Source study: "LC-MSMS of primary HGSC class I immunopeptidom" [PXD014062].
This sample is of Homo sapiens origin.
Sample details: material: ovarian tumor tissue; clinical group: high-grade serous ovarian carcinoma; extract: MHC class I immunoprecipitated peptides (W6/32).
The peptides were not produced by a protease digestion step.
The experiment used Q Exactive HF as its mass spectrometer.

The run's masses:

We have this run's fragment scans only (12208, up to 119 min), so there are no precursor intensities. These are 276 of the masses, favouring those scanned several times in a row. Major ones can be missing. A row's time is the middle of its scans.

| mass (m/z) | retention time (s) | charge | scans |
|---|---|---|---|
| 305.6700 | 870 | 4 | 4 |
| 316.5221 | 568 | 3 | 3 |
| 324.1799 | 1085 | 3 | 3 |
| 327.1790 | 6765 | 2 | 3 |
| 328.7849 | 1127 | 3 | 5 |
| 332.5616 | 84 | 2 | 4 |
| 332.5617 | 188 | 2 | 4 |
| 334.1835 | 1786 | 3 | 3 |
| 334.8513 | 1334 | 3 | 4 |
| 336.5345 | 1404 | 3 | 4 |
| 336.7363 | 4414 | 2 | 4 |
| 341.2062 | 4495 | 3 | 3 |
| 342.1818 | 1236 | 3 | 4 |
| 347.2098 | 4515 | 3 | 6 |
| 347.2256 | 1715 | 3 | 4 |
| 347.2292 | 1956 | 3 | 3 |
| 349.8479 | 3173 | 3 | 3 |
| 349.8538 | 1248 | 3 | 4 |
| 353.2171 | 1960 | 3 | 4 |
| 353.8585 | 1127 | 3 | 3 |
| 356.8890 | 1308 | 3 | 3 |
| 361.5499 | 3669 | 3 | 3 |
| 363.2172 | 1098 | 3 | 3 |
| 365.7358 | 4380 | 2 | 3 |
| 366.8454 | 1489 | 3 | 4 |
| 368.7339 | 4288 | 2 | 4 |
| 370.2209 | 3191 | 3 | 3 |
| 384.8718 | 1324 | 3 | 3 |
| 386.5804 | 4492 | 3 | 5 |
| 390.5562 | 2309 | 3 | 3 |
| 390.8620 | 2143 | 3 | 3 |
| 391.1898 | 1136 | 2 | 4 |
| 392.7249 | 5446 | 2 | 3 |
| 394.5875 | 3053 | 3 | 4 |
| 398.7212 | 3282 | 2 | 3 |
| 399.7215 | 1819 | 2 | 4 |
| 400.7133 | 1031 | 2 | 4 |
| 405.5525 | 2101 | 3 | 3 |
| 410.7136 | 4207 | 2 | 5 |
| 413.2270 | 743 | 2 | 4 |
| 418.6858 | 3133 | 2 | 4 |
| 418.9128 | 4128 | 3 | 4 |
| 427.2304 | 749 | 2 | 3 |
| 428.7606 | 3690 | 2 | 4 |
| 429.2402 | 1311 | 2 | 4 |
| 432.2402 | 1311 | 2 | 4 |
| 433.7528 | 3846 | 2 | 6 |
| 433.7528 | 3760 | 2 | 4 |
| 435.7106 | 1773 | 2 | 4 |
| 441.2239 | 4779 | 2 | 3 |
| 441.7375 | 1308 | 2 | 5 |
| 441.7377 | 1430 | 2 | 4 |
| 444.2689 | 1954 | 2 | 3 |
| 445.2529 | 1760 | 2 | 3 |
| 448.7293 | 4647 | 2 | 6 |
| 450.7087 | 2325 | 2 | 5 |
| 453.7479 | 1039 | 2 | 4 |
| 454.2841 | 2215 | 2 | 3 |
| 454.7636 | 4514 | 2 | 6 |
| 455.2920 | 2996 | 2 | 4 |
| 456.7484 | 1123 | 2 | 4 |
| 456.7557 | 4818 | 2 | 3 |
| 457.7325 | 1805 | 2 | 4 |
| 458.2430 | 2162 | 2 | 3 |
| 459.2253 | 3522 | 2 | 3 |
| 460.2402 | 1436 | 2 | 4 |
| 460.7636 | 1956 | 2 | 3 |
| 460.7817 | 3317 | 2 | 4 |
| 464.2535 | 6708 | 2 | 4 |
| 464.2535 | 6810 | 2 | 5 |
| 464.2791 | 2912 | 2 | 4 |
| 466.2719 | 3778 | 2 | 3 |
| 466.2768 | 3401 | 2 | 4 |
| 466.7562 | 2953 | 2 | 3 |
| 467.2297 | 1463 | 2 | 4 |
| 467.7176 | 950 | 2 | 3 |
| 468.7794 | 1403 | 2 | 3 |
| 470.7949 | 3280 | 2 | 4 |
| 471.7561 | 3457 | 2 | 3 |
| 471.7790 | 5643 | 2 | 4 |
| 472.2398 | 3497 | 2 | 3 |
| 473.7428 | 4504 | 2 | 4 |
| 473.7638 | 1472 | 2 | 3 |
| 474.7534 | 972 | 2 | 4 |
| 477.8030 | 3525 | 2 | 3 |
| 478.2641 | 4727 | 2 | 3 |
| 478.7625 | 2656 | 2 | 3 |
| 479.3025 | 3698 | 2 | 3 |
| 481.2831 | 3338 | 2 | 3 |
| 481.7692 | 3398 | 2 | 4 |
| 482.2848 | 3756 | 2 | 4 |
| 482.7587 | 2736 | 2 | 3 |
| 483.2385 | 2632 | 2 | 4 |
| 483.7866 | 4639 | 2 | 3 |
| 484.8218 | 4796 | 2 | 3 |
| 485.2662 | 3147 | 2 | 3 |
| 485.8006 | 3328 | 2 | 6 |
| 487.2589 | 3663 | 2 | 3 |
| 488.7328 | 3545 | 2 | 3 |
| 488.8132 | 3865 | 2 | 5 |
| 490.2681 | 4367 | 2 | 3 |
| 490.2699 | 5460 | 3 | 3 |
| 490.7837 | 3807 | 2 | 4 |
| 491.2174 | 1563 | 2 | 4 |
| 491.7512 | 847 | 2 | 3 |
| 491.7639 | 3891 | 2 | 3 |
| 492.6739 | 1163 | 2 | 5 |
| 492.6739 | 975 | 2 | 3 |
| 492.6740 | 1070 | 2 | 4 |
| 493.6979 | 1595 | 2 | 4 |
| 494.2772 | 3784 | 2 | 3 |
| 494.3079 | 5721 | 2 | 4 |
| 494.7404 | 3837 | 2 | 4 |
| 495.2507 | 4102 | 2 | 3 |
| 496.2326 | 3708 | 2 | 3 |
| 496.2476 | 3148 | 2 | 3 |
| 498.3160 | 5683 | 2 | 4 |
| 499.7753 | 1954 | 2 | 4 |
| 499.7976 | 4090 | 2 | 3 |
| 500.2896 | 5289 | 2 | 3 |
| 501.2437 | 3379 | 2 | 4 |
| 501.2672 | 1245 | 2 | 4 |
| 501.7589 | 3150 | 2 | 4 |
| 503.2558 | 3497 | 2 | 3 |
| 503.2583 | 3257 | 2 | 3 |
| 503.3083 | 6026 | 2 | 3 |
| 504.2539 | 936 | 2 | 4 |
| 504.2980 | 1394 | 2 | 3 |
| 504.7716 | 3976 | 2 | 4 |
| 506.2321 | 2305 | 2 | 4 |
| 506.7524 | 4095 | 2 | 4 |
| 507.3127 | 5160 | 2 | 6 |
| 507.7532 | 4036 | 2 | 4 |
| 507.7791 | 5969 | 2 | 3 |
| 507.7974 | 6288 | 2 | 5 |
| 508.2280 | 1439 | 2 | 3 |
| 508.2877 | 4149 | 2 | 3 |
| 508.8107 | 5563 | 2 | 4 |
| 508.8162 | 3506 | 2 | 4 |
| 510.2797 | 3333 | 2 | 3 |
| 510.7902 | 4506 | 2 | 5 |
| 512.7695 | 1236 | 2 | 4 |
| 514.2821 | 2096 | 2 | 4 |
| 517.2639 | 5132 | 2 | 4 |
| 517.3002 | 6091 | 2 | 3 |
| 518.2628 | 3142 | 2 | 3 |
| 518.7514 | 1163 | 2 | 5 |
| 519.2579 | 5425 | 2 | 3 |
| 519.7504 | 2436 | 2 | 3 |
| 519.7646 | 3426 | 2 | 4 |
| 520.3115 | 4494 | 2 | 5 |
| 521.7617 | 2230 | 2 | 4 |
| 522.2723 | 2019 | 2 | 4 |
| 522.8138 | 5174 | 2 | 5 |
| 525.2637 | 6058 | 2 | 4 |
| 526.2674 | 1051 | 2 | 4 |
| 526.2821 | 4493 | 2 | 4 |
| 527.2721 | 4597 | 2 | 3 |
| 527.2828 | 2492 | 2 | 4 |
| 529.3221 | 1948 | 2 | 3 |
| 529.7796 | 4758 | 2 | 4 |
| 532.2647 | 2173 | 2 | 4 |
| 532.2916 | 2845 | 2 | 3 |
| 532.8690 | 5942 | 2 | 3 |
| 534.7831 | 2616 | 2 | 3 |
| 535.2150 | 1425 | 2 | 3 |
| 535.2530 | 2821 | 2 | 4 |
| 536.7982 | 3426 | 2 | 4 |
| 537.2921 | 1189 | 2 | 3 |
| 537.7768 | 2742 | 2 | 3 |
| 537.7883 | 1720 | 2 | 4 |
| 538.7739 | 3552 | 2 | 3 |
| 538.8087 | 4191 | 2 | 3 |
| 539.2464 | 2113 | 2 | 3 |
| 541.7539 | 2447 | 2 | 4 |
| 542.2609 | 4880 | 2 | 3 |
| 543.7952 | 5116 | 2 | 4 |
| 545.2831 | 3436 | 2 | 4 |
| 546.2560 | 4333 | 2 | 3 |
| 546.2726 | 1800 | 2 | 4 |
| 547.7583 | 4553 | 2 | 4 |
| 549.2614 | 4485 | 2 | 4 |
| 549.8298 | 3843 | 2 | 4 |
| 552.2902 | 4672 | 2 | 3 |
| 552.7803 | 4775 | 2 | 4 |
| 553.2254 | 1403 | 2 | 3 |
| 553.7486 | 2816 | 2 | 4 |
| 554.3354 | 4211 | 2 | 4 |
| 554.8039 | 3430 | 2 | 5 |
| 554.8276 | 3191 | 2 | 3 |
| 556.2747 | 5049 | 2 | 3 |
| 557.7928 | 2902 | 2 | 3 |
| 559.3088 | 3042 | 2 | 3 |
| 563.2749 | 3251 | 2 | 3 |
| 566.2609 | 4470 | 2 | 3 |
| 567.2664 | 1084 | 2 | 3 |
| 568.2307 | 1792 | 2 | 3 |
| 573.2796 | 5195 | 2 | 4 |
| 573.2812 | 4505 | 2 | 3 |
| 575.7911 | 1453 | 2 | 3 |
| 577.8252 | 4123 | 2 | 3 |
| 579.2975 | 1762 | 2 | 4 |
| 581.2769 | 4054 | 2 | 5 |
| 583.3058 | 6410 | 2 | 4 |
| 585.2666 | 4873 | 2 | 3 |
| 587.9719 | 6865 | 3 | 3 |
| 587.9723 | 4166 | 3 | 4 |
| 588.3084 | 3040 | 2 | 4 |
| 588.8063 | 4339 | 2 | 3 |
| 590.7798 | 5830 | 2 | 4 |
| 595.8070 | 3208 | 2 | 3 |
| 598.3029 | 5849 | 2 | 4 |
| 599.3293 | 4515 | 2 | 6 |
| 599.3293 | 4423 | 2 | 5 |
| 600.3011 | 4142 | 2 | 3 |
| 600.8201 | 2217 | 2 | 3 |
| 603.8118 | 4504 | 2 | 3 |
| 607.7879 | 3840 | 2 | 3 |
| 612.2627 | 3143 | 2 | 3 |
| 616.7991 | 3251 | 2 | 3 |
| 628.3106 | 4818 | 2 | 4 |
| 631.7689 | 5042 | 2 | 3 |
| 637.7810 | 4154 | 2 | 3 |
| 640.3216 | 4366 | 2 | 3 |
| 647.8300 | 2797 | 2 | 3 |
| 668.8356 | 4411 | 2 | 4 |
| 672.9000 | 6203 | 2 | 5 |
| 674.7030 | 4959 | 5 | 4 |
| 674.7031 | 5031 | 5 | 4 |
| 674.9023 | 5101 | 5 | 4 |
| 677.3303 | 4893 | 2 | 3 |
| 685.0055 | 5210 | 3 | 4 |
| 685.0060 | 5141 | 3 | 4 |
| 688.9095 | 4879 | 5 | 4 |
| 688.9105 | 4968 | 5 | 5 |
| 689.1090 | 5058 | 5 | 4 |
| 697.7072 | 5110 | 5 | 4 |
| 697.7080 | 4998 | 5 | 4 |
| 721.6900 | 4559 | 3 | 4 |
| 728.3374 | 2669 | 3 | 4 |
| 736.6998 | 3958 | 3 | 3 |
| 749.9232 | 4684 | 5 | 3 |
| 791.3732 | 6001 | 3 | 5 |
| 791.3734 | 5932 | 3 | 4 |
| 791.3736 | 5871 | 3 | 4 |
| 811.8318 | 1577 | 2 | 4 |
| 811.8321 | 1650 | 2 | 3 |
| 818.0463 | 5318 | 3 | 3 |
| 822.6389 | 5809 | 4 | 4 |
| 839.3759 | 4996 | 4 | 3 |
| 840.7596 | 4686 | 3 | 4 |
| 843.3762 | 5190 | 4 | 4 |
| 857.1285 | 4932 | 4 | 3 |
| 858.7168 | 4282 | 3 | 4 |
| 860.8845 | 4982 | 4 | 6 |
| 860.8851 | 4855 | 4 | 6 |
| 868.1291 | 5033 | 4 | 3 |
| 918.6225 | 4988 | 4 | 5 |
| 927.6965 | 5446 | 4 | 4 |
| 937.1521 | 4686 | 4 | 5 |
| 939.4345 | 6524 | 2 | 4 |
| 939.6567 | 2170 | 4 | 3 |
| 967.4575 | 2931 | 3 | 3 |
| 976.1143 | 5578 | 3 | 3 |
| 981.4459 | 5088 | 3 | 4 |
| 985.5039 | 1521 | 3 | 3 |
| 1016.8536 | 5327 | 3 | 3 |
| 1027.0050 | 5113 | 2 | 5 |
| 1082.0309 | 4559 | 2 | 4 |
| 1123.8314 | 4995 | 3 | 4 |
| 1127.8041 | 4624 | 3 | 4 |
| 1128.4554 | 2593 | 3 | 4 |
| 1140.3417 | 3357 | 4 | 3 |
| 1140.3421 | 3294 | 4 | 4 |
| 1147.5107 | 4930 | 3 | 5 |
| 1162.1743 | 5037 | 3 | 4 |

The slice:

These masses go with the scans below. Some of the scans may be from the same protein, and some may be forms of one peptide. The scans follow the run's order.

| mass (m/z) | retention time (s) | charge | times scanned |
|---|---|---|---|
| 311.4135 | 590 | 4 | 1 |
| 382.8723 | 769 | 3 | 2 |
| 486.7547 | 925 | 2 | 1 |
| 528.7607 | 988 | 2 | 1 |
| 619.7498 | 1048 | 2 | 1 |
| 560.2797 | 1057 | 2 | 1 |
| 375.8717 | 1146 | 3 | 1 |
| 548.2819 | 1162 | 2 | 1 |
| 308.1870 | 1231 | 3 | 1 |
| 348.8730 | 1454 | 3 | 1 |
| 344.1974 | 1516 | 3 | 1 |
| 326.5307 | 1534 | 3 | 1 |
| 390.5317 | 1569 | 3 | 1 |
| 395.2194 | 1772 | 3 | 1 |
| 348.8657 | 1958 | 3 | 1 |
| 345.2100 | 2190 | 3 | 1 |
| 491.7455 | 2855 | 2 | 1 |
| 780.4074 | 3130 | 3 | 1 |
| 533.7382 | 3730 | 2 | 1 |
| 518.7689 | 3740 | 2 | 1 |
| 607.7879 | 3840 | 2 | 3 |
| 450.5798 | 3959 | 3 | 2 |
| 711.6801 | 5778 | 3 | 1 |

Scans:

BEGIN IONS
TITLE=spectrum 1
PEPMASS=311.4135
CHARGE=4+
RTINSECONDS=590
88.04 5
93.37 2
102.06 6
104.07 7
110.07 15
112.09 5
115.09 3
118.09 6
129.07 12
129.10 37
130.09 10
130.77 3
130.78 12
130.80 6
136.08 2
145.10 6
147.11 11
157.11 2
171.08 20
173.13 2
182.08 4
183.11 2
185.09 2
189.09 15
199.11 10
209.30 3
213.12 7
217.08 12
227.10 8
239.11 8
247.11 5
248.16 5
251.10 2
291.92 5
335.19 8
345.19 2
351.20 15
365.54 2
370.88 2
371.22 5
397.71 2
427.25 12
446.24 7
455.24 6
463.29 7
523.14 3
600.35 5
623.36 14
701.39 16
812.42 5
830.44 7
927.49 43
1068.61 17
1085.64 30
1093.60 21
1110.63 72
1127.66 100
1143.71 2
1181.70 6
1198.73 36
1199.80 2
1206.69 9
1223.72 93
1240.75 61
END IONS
Matches: {"VTDPETHKSTK": 0.99}
Peak assignments:
147.11	y1 +K
248.16	y2 +T
335.19	y3 +S
463.29	y4 +K
600.35	y5 +H
701.39	y6 +T
351.20	y6 2+
830.44	y7 +E
927.49	y8 +P
129.10	y1-H2O
130.09	y1-NH3
812.42	y7-H2O
455.24	y8-H2O 2+
183.11	b2-H2O
173.13	a2
88.04	Imm-D
102.06	Imm-E
110.07	Imm-H

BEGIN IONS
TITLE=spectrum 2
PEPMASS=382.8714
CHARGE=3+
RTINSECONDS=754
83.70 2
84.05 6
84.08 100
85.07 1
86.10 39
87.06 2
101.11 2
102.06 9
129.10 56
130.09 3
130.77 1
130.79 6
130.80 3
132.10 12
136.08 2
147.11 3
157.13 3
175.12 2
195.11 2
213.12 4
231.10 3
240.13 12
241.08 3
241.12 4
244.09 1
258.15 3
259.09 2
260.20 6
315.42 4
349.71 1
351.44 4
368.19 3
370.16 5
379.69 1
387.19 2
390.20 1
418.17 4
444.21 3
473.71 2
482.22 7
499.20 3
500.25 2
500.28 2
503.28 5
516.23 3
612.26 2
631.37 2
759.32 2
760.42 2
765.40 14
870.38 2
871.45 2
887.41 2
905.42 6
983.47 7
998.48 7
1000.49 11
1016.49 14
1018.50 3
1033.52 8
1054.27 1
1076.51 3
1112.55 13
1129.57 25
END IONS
Matches: {"KEEEKNEKL": 0.99}
Peak assignments:
132.10	y1 +L
260.20	y2 +K
503.28	y4 +NE
631.37	y5 +K
760.42	y6 +E
1018.50	y8 +EE
258.15	b2 +KE
387.19	b3 +E
516.23	b4 +E
379.69	b6 2+ +KN
887.41	b7 +E
444.21	b7 2+
871.45	y7-H2O
1000.49	y8-H2O
240.13	b2-H2O
241.12	b2-NH3
370.16	b3-NH3
499.20	b4-NH3
870.38	b7-NH3
998.48	b8-NH3
101.11	a1
500.28	internal-KNEK
84.05	Imm-E-H2O
84.08	Imm-K-NH3
86.10	Imm-L/I
87.06	Imm-N
102.06	Imm-E

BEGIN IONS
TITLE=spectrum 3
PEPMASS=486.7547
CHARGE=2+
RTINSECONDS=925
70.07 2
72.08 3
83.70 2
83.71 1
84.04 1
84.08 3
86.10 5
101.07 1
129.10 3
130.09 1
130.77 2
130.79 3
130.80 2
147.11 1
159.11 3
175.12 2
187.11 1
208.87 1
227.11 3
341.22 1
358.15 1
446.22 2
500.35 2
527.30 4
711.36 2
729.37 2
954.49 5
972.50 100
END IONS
Matches: {"SRMAPPASR": 0.90}
Peak assignments:
175.12	y1 +R
527.30	y5
729.37	y7 +MA
446.22	b4
711.36	b7 +PPA
227.11	b2-NH3
358.15	b3-NH3
972.50	p
70.07	Imm-P

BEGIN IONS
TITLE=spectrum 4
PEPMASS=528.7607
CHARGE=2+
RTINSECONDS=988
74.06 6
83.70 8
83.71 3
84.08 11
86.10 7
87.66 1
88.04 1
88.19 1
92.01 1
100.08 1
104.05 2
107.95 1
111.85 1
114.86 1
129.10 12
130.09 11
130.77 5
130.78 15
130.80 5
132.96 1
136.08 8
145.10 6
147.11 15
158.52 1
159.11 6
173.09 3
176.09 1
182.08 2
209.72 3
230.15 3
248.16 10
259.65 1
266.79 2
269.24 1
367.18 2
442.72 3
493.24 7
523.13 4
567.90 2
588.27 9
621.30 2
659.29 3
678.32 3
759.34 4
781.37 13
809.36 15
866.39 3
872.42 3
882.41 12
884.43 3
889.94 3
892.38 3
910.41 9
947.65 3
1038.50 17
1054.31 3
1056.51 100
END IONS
Matches: {"ATYREGMTK": 0.99}
Peak assignments:
147.11	y1 +K
248.16	y2 +T
884.43	y7
442.72	y7 2+
493.24	y8 2+ +T
173.09	b2 +AT
621.30	b5 +YRE
678.32	b6 +G
809.36	b7 +M
910.41	b8 +T
129.10	y1-H2O
130.09	y1-NH3
230.15	y2-H2O
145.10	a2
781.37	a7
882.41	a8
1056.51	p
74.06	Imm-T
84.08	Imm-K-NH3
104.05	Imm-M
136.08	Imm-Y

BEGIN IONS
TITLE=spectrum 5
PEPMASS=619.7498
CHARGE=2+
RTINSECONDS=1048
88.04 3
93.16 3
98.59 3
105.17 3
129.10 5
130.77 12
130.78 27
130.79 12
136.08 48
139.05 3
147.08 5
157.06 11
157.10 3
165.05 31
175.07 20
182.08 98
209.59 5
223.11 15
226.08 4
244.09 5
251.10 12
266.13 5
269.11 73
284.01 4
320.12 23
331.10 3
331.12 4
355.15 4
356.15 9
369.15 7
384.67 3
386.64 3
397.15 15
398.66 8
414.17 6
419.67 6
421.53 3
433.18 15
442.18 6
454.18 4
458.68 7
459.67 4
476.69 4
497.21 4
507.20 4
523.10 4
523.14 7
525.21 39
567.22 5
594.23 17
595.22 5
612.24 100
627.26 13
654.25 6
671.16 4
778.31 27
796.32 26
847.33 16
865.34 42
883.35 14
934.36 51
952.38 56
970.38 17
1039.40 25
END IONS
Matches: {"GSDHQSPSSSSY": 0.99}
Peak assignments:
182.08	y1 +Y
269.11	y2 +S
356.15	y3 +S
627.26	y6 +PSS
397.15	b4
525.21	b5 +Q
612.24	b6 +S
355.15	b7 2+ +P
796.32	b8 +S
398.66	b8 2+
883.35	b9 +S
442.18	b9 2+
970.38	b10 +S
251.10	y2-H2O
507.20	b5-H2O
594.23	b6-H2O
595.22	b6-NH3
778.31	b8-H2O
865.34	b9-H2O
433.18	b9-H2O 2+
952.38	b10-H2O
476.69	b10-H2O 2+
1039.40	b11-H2O
369.15	a4
147.08	internal-SS-CO
157.06	internal-SS-H2O
175.07	internal-SS
266.13	internal-HQ
88.04	Imm-D
136.08	Imm-Y

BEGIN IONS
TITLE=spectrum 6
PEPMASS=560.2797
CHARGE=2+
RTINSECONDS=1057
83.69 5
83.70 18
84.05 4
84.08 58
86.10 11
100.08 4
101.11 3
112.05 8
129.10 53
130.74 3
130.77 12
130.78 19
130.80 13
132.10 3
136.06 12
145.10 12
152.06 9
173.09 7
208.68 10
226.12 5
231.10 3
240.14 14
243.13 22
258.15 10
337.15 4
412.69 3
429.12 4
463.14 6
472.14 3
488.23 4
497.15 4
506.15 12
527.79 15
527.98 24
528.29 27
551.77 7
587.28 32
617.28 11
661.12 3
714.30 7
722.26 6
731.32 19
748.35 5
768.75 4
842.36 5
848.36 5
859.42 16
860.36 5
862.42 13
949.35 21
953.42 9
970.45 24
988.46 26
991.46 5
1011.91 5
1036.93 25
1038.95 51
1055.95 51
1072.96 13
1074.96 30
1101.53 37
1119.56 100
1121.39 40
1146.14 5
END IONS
Matches: {"KETEENKEL": 0.99}
Peak assignments:
132.10	y1 +L
862.42	y7
991.46	y8 +E
258.15	b2 +KE
488.23	b4 +TE
617.28	b5 +E
731.32	b6 +N
859.42	b7 +K
988.46	b8 +E
243.13	y2-H2O
240.14	b2-H2O
714.30	b6-NH3
970.45	b8-H2O
101.11	a1
551.77	p-NH3 2+
84.05	Imm-E-H2O
84.08	Imm-K-NH3
86.10	Imm-L/I

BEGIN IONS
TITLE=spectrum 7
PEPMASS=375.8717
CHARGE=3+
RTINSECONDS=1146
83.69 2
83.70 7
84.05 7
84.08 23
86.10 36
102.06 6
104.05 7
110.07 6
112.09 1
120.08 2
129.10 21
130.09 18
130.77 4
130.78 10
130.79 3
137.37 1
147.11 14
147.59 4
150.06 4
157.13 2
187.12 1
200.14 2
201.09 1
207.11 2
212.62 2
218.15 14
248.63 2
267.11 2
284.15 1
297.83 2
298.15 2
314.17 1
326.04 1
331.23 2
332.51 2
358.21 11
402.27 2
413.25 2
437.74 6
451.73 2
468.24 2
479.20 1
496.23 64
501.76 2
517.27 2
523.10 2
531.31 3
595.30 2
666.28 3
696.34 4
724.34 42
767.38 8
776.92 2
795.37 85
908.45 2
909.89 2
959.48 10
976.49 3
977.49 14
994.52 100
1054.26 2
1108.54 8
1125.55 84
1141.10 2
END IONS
Matches: {"HRSDVEAIAK": 0.99}
Peak assignments:
147.11	y1 +K
218.15	y2 +A
331.23	y3 +I
402.27	y4 +A
531.31	y5 +E
147.59	b2 2+ +HR
496.23	b4 +SD
595.30	b5 +V
298.15	b5 2+
724.34	b6 +E
795.37	b7 +A
908.45	b8 +I
129.10	y1-H2O
130.09	y1-NH3
200.14	y2-H2O
479.20	b4-NH3
696.34	a6
767.38	a7
201.09	internal-EA
314.17	internal-EAI
84.05	Imm-E-H2O
84.08	Imm-K-NH3
86.10	Imm-L/I
102.06	Imm-E
110.07	Imm-H
112.09	Imm-R-NH3

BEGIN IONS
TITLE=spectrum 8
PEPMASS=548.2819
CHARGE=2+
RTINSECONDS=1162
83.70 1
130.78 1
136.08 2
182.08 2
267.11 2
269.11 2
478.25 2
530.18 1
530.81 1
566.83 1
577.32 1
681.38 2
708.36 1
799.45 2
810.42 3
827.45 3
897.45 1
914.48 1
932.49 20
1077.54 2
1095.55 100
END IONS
Matches: no confident match

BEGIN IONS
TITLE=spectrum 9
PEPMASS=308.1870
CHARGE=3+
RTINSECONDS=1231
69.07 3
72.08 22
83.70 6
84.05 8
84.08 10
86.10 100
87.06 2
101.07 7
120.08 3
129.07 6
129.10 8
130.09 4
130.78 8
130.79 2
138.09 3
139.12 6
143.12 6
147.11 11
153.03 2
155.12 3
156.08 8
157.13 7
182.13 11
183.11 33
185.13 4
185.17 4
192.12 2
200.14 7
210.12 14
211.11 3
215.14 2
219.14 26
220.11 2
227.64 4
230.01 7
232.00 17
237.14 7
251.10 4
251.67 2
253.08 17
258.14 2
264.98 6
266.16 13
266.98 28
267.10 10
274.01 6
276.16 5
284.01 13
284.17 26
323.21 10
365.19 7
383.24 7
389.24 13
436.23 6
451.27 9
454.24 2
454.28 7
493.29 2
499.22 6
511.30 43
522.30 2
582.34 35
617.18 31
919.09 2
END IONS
Matches: {"QVIAGAVHK": 0.99}
Peak assignments:
147.11	y1 +K
284.17	y2 +H
383.24	y3 +V
192.12	y3 2+
454.28	y4 +A
227.64	y4 2+
511.30	y5 +G
582.34	y6 +A
129.10	y1-H2O
130.09	y1-NH3
266.16	y2-H2O
210.12	b2-H2O
211.11	b2-NH3
323.21	b3-H2O
451.27	b5-H2O
522.30	b6-H2O
101.07	a1
200.14	a2
129.07	internal-AG
157.13	internal-IA-CO
185.13	internal-IA
237.14	internal-VH
365.19	internal-GAVH
72.08	Imm-V
84.05	Imm-Q-NH3
84.08	Imm-K-NH3
86.10	Imm-L/I

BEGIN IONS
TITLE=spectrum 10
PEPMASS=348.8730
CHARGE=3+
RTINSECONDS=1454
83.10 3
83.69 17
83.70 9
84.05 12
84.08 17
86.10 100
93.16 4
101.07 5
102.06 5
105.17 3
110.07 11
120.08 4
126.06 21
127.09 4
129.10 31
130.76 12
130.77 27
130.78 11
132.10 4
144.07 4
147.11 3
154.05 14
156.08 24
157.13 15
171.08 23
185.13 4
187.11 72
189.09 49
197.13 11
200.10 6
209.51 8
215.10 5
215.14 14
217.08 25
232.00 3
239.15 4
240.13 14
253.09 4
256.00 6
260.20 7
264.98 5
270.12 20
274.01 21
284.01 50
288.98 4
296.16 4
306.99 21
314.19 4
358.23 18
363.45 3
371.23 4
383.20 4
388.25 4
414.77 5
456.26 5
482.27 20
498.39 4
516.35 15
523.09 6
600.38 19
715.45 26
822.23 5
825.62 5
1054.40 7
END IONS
Matches: {"SEIAQKQKL": 0.99}
Peak assignments:
132.10	y1 +L
260.20	y2 +K
388.25	y3 +Q
516.35	y4 +K
715.45	y6 +AQ
358.23	y6 2+
414.77	y7 2+ +I
217.08	b2 +SE
371.23	y3-NH3
314.19	y5-NH3 2+
189.09	a2
456.26	internal-AQKQ
84.05	Imm-E-H2O
84.08	Imm-K-NH3
86.10	Imm-L/I
101.07	Imm-Q
102.06	Imm-E

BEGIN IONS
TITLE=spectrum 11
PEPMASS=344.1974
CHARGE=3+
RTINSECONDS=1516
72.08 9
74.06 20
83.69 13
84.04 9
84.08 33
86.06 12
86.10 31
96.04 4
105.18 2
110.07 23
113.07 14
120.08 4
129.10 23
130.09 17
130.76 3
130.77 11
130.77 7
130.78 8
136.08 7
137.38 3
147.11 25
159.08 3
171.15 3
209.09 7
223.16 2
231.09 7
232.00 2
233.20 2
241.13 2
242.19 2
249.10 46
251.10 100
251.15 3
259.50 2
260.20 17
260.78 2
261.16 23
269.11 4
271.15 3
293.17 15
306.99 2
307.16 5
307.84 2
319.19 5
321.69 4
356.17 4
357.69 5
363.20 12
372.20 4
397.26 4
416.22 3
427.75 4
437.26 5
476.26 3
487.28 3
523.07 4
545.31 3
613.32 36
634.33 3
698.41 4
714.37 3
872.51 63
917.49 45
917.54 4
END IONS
Matches: {"GTTRFAHLK": 0.99}
Peak assignments:
147.11	y1 +K
74.06	y1 2+
260.20	y2 +L
397.26	y3 +H
872.51	y7
487.28	y8 2+ +T
159.08	b2 +GT
416.22	b4 +TR
634.33	b6 +FA
129.10	y1-H2O
130.09	y1-NH3
242.19	y2-H2O
427.75	y7-H2O 2+
356.17	internal-FAH
476.26	internal-TRFA
84.08	Imm-K-NH3
86.10	Imm-L/I
110.07	Imm-H
120.08	Imm-F

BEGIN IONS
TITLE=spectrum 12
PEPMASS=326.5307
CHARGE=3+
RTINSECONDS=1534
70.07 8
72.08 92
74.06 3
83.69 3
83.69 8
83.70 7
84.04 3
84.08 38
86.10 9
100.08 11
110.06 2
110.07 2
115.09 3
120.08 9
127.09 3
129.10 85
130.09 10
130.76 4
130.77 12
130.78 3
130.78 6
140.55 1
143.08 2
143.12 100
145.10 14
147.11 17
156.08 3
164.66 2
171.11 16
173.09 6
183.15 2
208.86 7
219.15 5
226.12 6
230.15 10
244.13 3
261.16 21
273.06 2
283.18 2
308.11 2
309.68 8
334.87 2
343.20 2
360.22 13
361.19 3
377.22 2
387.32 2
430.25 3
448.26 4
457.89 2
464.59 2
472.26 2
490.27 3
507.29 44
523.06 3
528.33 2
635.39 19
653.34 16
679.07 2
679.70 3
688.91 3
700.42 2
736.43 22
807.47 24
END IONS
Matches: {"AVATKFVNK": 0.99}
Peak assignments:
147.11	y1 +K
74.06	y1 2+
261.16	y2 +N
360.22	y3 +V
507.29	y4 +F
635.39	y5 +K
736.43	y6 +T
807.47	y7 +A
171.11	b2 +AV
343.20	b4 +AT
309.68	b6 2+ +KF
129.10	y1-H2O
130.09	y1-NH3
244.13	y2-NH3
490.27	y4-NH3
143.12	a2
145.10	internal-AT-CO
173.09	internal-AT
230.15	internal-TK
361.19	internal-FVN
377.22	internal-TKF
448.26	internal-ATKF
72.08	Imm-V
84.08	Imm-K-NH3
120.08	Imm-F

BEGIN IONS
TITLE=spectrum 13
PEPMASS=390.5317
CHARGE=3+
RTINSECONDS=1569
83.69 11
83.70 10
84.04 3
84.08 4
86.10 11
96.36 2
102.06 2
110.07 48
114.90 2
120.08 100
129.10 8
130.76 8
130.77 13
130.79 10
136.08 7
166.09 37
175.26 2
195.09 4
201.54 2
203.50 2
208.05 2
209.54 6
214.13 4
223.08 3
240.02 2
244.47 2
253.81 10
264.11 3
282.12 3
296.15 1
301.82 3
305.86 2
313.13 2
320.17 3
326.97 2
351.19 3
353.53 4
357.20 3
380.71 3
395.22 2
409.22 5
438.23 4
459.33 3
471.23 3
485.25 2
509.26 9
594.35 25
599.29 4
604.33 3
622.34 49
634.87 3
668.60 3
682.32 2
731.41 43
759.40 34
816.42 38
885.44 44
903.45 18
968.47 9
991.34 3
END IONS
Matches: {"GRHTGIHGSTF": 0.99}
Peak assignments:
166.09	y1 +F
214.13	b2 +GR
351.19	b3 +H
509.26	b5 +TG
622.34	b6 +I
759.40	b7 +H
816.42	b8 +G
903.45	b9 +S
604.33	b6-H2O
885.44	b9-H2O
594.35	a6
731.41	a7
195.09	internal-HG
264.11	internal-HGS-H2O
282.12	internal-HGS
395.22	internal-RHT
86.10	Imm-L/I
110.07	Imm-H
120.08	Imm-F

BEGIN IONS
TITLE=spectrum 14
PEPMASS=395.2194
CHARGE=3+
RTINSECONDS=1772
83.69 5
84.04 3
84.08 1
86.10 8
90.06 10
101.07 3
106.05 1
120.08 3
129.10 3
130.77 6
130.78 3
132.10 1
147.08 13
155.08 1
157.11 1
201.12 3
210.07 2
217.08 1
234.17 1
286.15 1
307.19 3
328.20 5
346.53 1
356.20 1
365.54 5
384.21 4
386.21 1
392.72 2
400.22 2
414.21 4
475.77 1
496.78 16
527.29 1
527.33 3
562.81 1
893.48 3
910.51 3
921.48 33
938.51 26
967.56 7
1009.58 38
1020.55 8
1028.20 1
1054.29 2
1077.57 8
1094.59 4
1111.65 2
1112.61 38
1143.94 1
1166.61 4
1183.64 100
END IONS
Matches: {"RRWREPGVGA": 0.99}
Peak assignments:
90.06	y1 +A
147.08	y2 +G
400.22	y5 +PGV
157.11	b2 2+ +RR
328.20	b4 2+ +WR
392.72	b5 2+ +E
938.51	b7 +PG
1094.59	b9 +VG
384.21	b5-NH3 2+
921.48	b7-NH3
1020.55	b8-NH3
1077.57	b9-NH3
910.51	a7
1183.64	p
84.04	Imm-E-H2O

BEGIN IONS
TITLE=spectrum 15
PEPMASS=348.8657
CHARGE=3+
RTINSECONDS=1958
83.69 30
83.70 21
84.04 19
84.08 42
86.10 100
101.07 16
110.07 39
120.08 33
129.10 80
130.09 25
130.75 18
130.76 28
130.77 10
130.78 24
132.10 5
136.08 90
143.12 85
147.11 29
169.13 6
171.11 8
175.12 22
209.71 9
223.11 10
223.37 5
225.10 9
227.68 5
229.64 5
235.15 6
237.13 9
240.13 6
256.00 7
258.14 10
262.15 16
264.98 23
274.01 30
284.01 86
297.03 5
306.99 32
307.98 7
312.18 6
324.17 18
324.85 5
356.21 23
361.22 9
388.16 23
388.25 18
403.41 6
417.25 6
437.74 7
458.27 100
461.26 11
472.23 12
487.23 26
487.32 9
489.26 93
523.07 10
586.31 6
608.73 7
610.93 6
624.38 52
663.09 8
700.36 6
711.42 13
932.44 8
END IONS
Matches: {"AVYSHVIQK": 0.99}
Peak assignments:
147.11	y1 +K
388.25	y3 +IQ
487.32	y4 +V
624.38	y5 +H
711.42	y6 +S
356.21	y6 2+
437.74	y7 2+ +Y
171.11	b2 +AV
129.10	y1-H2O
130.09	y1-NH3
258.14	y2-NH3
143.12	a2
324.17	internal-SHV
388.16	internal-YSH
487.23	internal-VYSH
84.04	Imm-Q-NH3
84.08	Imm-K-NH3
86.10	Imm-L/I
101.07	Imm-Q
110.07	Imm-H
136.08	Imm-Y
Probable co-eluting peptide: QRFGPPVSR (3+, m/z 348.53): y1 175.12, y2 262.15, y3 361.22, y4 458.27, b4 489.26, b5 586.31

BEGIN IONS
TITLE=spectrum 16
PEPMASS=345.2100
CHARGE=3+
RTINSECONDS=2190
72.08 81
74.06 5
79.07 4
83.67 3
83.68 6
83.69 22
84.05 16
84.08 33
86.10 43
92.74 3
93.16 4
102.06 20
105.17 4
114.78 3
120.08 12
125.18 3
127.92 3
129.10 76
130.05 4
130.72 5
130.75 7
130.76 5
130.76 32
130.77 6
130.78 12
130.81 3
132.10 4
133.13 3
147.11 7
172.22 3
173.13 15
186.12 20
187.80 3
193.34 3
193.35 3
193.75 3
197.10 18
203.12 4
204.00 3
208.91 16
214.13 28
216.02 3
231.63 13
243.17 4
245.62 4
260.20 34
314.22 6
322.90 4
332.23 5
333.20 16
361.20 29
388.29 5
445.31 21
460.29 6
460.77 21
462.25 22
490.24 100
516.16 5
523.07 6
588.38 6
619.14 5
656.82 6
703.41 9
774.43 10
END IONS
Matches: {"GRFEVGKKI": 0.99}
Peak assignments:
132.10	y1 +I
260.20	y2 +K
388.29	y3 +K
445.31	y4 +G
214.13	b2 +GR
361.20	b3 +F
490.24	b4 +E
245.62	b4 2+
774.43	b7 +VGK
243.17	y2-NH3
197.10	b2-NH3
333.20	a3
462.25	a4
186.12	internal-GK
314.22	internal-GKK
72.08	Imm-V
84.05	Imm-E-H2O
84.08	Imm-K-NH3
86.10	Imm-L/I
102.06	Imm-E
120.08	Imm-F

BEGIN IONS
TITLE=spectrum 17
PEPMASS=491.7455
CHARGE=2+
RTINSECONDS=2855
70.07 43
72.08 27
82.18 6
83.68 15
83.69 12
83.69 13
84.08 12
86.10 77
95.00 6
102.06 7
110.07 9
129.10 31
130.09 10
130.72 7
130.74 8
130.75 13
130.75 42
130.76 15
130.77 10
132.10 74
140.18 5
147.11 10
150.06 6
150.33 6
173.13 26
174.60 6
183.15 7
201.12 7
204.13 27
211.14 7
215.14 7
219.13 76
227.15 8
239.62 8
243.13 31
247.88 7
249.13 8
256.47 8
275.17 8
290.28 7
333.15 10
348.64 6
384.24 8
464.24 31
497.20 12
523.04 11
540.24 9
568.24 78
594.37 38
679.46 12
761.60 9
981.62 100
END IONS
Matches: {"TEHEAPVSL": 0.99}
Peak assignments:
132.10	y1 +L
219.13	y2 +S
497.20	b4
568.24	b5 +A
333.15	b6 2+ +P
201.12	y2-H2O
540.24	a5
70.07	Imm-P
72.08	Imm-V
86.10	Imm-L/I
102.06	Imm-E
110.07	Imm-H

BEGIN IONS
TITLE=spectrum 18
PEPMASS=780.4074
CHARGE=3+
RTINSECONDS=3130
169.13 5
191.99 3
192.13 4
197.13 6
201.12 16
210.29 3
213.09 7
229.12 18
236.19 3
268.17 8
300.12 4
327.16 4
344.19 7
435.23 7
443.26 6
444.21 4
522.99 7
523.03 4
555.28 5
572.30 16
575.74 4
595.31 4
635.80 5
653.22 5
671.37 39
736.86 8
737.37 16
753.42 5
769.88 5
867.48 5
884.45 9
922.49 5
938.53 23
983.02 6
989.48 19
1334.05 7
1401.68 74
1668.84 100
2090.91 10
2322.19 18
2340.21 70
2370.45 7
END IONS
Matches: {"VETNKVPVAPDSIGKDGEKQDL": 0.90}
Peak assignments:
989.48	y9
595.31	y11 2+ +SI
1401.68	y13 +PD
736.86	y14 2+ +A
1668.84	y16 +PV
884.45	y17 2+ +V
229.12	b2 +VE
444.21	b4 +TN
572.30	b5 +K
671.37	b6 +V
867.48	b8 +PV
938.53	b9 +A
983.02	b19 2+
555.28	b5-NH3
201.12	a2
169.13	internal-VP-CO
197.13	internal-VP
213.09	internal-PD
268.17	internal-PVA
300.12	internal-PDS
344.19	internal-TNK
443.26	internal-TNKV

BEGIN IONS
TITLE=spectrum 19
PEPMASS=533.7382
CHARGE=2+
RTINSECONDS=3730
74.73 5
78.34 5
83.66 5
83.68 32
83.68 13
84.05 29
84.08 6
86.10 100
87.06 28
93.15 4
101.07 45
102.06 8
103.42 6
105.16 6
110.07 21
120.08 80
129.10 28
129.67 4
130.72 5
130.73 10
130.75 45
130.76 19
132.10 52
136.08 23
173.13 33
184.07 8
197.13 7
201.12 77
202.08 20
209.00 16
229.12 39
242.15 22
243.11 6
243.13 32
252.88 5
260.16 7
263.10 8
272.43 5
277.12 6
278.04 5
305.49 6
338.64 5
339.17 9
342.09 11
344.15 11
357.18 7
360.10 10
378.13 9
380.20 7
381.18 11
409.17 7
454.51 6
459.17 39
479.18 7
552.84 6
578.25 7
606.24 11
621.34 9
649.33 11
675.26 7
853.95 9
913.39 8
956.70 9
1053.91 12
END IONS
Matches: {"VEDDFSNQL": 0.99}
Peak assignments:
132.10	y1 +L
260.16	y2 +Q
229.12	b2 +VE
344.15	b3 +D
459.17	b4 +D
606.24	b5 +F
242.15	y2-H2O
243.13	y2-NH3
357.18	y3-NH3
675.26	b6-H2O
201.12	a2
578.25	a5
184.07	internal-SN-H2O
202.08	internal-SN
243.11	internal-NQ
263.10	internal-DF
342.09	internal-EDD-H2O
360.10	internal-EDD
378.13	internal-DDF
84.05	Imm-E-H2O
86.10	Imm-L/I
87.06	Imm-N
101.07	Imm-Q
102.06	Imm-E
120.08	Imm-F

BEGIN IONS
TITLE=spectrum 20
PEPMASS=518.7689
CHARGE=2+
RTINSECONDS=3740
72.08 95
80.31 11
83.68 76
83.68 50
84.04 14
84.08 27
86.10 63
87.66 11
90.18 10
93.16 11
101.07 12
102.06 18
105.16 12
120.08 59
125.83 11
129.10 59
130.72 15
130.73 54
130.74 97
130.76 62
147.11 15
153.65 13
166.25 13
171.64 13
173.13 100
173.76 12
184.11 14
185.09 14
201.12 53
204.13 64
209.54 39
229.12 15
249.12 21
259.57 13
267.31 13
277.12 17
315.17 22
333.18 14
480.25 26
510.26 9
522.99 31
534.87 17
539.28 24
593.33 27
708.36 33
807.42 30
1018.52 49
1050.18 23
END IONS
Matches: {"QTVDLFEGK": 0.99}
Peak assignments:
147.11	y1 +K
204.13	y2 +G
333.18	y3 +E
480.25	y4 +F
593.33	y5 +L
708.36	y6 +D
807.42	y7 +V
129.10	y1-H2O
315.17	y3-H2O
539.28	b5-H2O
101.07	a1
510.26	p-NH3 2+
72.08	Imm-V
84.04	Imm-E-H2O
84.08	Imm-K-NH3
86.10	Imm-L/I
102.06	Imm-E
120.08	Imm-F

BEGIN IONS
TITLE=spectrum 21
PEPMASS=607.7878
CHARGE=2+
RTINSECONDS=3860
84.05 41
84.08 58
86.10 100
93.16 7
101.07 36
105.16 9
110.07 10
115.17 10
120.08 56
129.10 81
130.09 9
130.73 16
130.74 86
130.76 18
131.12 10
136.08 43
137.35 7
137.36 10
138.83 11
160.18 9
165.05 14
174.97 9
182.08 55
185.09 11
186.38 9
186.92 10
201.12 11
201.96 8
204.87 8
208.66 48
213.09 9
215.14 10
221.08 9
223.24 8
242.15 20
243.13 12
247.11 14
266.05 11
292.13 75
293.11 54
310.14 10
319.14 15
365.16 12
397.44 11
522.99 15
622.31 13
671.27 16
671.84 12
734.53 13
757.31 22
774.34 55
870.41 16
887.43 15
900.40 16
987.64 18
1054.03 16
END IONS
Matches: no reliable match

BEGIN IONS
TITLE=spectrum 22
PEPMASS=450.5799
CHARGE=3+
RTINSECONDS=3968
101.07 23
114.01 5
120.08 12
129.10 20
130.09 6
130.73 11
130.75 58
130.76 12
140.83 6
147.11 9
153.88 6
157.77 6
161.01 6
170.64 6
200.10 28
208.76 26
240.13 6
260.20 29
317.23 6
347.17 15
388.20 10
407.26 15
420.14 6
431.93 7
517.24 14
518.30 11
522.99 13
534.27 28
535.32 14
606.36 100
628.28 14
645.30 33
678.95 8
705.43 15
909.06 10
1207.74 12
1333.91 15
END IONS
Matches: {"KQMEQVAQFLK": 0.99}
Peak assignments:
147.11	y1 +K
260.20	y2 +L
407.26	y3 +F
535.32	y4 +Q
606.36	y5 +A
705.43	y6 +V
388.20	b3 +KQM
517.24	b4 +E
645.30	b5 +Q
129.10	y1-H2O
130.09	y1-NH3
518.30	y4-NH3
240.13	b2-NH3
120.08	b2-H2O 2+
628.28	b5-NH3
200.10	internal-AQ
347.17	internal-AQF
101.07	Imm-Q

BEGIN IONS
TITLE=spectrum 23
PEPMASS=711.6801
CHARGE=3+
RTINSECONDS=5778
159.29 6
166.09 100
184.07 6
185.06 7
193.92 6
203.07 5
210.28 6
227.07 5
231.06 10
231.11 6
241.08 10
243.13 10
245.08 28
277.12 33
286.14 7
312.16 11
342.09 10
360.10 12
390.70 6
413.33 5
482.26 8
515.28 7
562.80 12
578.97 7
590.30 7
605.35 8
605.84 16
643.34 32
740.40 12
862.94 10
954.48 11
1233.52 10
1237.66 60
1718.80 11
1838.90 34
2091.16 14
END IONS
Matches: {"[Acetyl]-SEKKQPVDLGLLEEDDEF": 0.90}
Peak assignments:
166.09	y1 +F
515.28	b4
643.34	b5 +Q
740.40	b6 +P
954.48	b8 +VD
562.80	b10 2+ +LG
1237.66	b11 +L
1838.90	b16
277.12	y2-H2O
241.08	b2-H2O
203.07	internal-DD-CO
227.07	internal-ED-H2O
231.06	internal-DD
243.13	internal-LE
245.08	internal-ED
286.14	internal-DLG
312.16	internal-PVD
342.09	internal-EDD-H2O
360.10	internal-EDD
482.26	internal-PVDLG

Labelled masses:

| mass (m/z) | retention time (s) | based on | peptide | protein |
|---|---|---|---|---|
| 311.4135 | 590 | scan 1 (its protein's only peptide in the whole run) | VTDPETHKSTK | FXYD5 (rests on one peptide) |
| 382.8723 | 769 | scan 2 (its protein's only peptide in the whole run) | KEEEKNEKL | SUGT1 (or a close relative) (rests on one peptide) |
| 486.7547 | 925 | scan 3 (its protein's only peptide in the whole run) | SRMAPPASR | CHCHD2 (or a close relative) (rests on one peptide) |
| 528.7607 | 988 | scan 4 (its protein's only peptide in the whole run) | ATYREGMTK | PSMB6 (rests on one peptide) |
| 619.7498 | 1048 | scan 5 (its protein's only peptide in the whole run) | GSDHQSPSSSSY | ZBTB43 (rests on one peptide) |
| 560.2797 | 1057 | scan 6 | KETEENKEL | SMARCC1 |
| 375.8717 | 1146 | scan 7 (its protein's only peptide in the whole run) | HRSDVEAIAK | CYBC1 (rests on one peptide) |
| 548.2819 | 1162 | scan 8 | unknown | - |
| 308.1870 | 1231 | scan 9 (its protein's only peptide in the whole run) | QVIAGAVHK | MOAP1 (rests on one peptide) |
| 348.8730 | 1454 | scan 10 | SEIAQKQKL | PARVA |
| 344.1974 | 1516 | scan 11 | GTTRFAHLK | TMEM131L |
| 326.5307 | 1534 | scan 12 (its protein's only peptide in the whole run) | AVATKFVNK | TRIO (rests on one peptide) |
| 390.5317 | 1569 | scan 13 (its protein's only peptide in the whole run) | GRHTGIHGSTF | RDH13 (rests on one peptide) |
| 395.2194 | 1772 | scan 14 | RRWREPGVGA | DCAF8 |
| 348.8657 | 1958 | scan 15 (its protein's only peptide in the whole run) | AVYSHVIQK | SDS (rests on one peptide) |
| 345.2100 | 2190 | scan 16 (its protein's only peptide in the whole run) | GRFEVGKKI | UBE2J1 (rests on one peptide) |
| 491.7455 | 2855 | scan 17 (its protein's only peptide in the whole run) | TEHEAPVSL | TMEM102 (rests on one peptide) |
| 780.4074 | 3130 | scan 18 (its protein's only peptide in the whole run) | VETNKVPVAPDSIGKDGEKQDL | PEX13 (rests on one peptide) |
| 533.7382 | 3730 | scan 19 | VEDDFSNQL | SEM1 |
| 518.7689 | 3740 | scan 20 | QTVDLFEGK | TAGLN |
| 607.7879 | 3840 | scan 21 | unknown | - |
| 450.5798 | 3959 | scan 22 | KQMEQVAQFLK | TAGLN |
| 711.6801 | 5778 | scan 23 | [Acetyl]-SEKKQPVDLGLLEEDDEF | SEM1 |

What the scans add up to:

- Scans 19 and 23: 2 peptides of 26S proteasome complex subunit SEM1 (SEM1, P60896). These scans cover residues 2-19 and 48-56 of its 70 residues.
- Scans 20 and 22: 2 peptides of Transgelin (TAGLN, Q01995). These scans cover residues 89-99 and 113-121 of its 201 residues.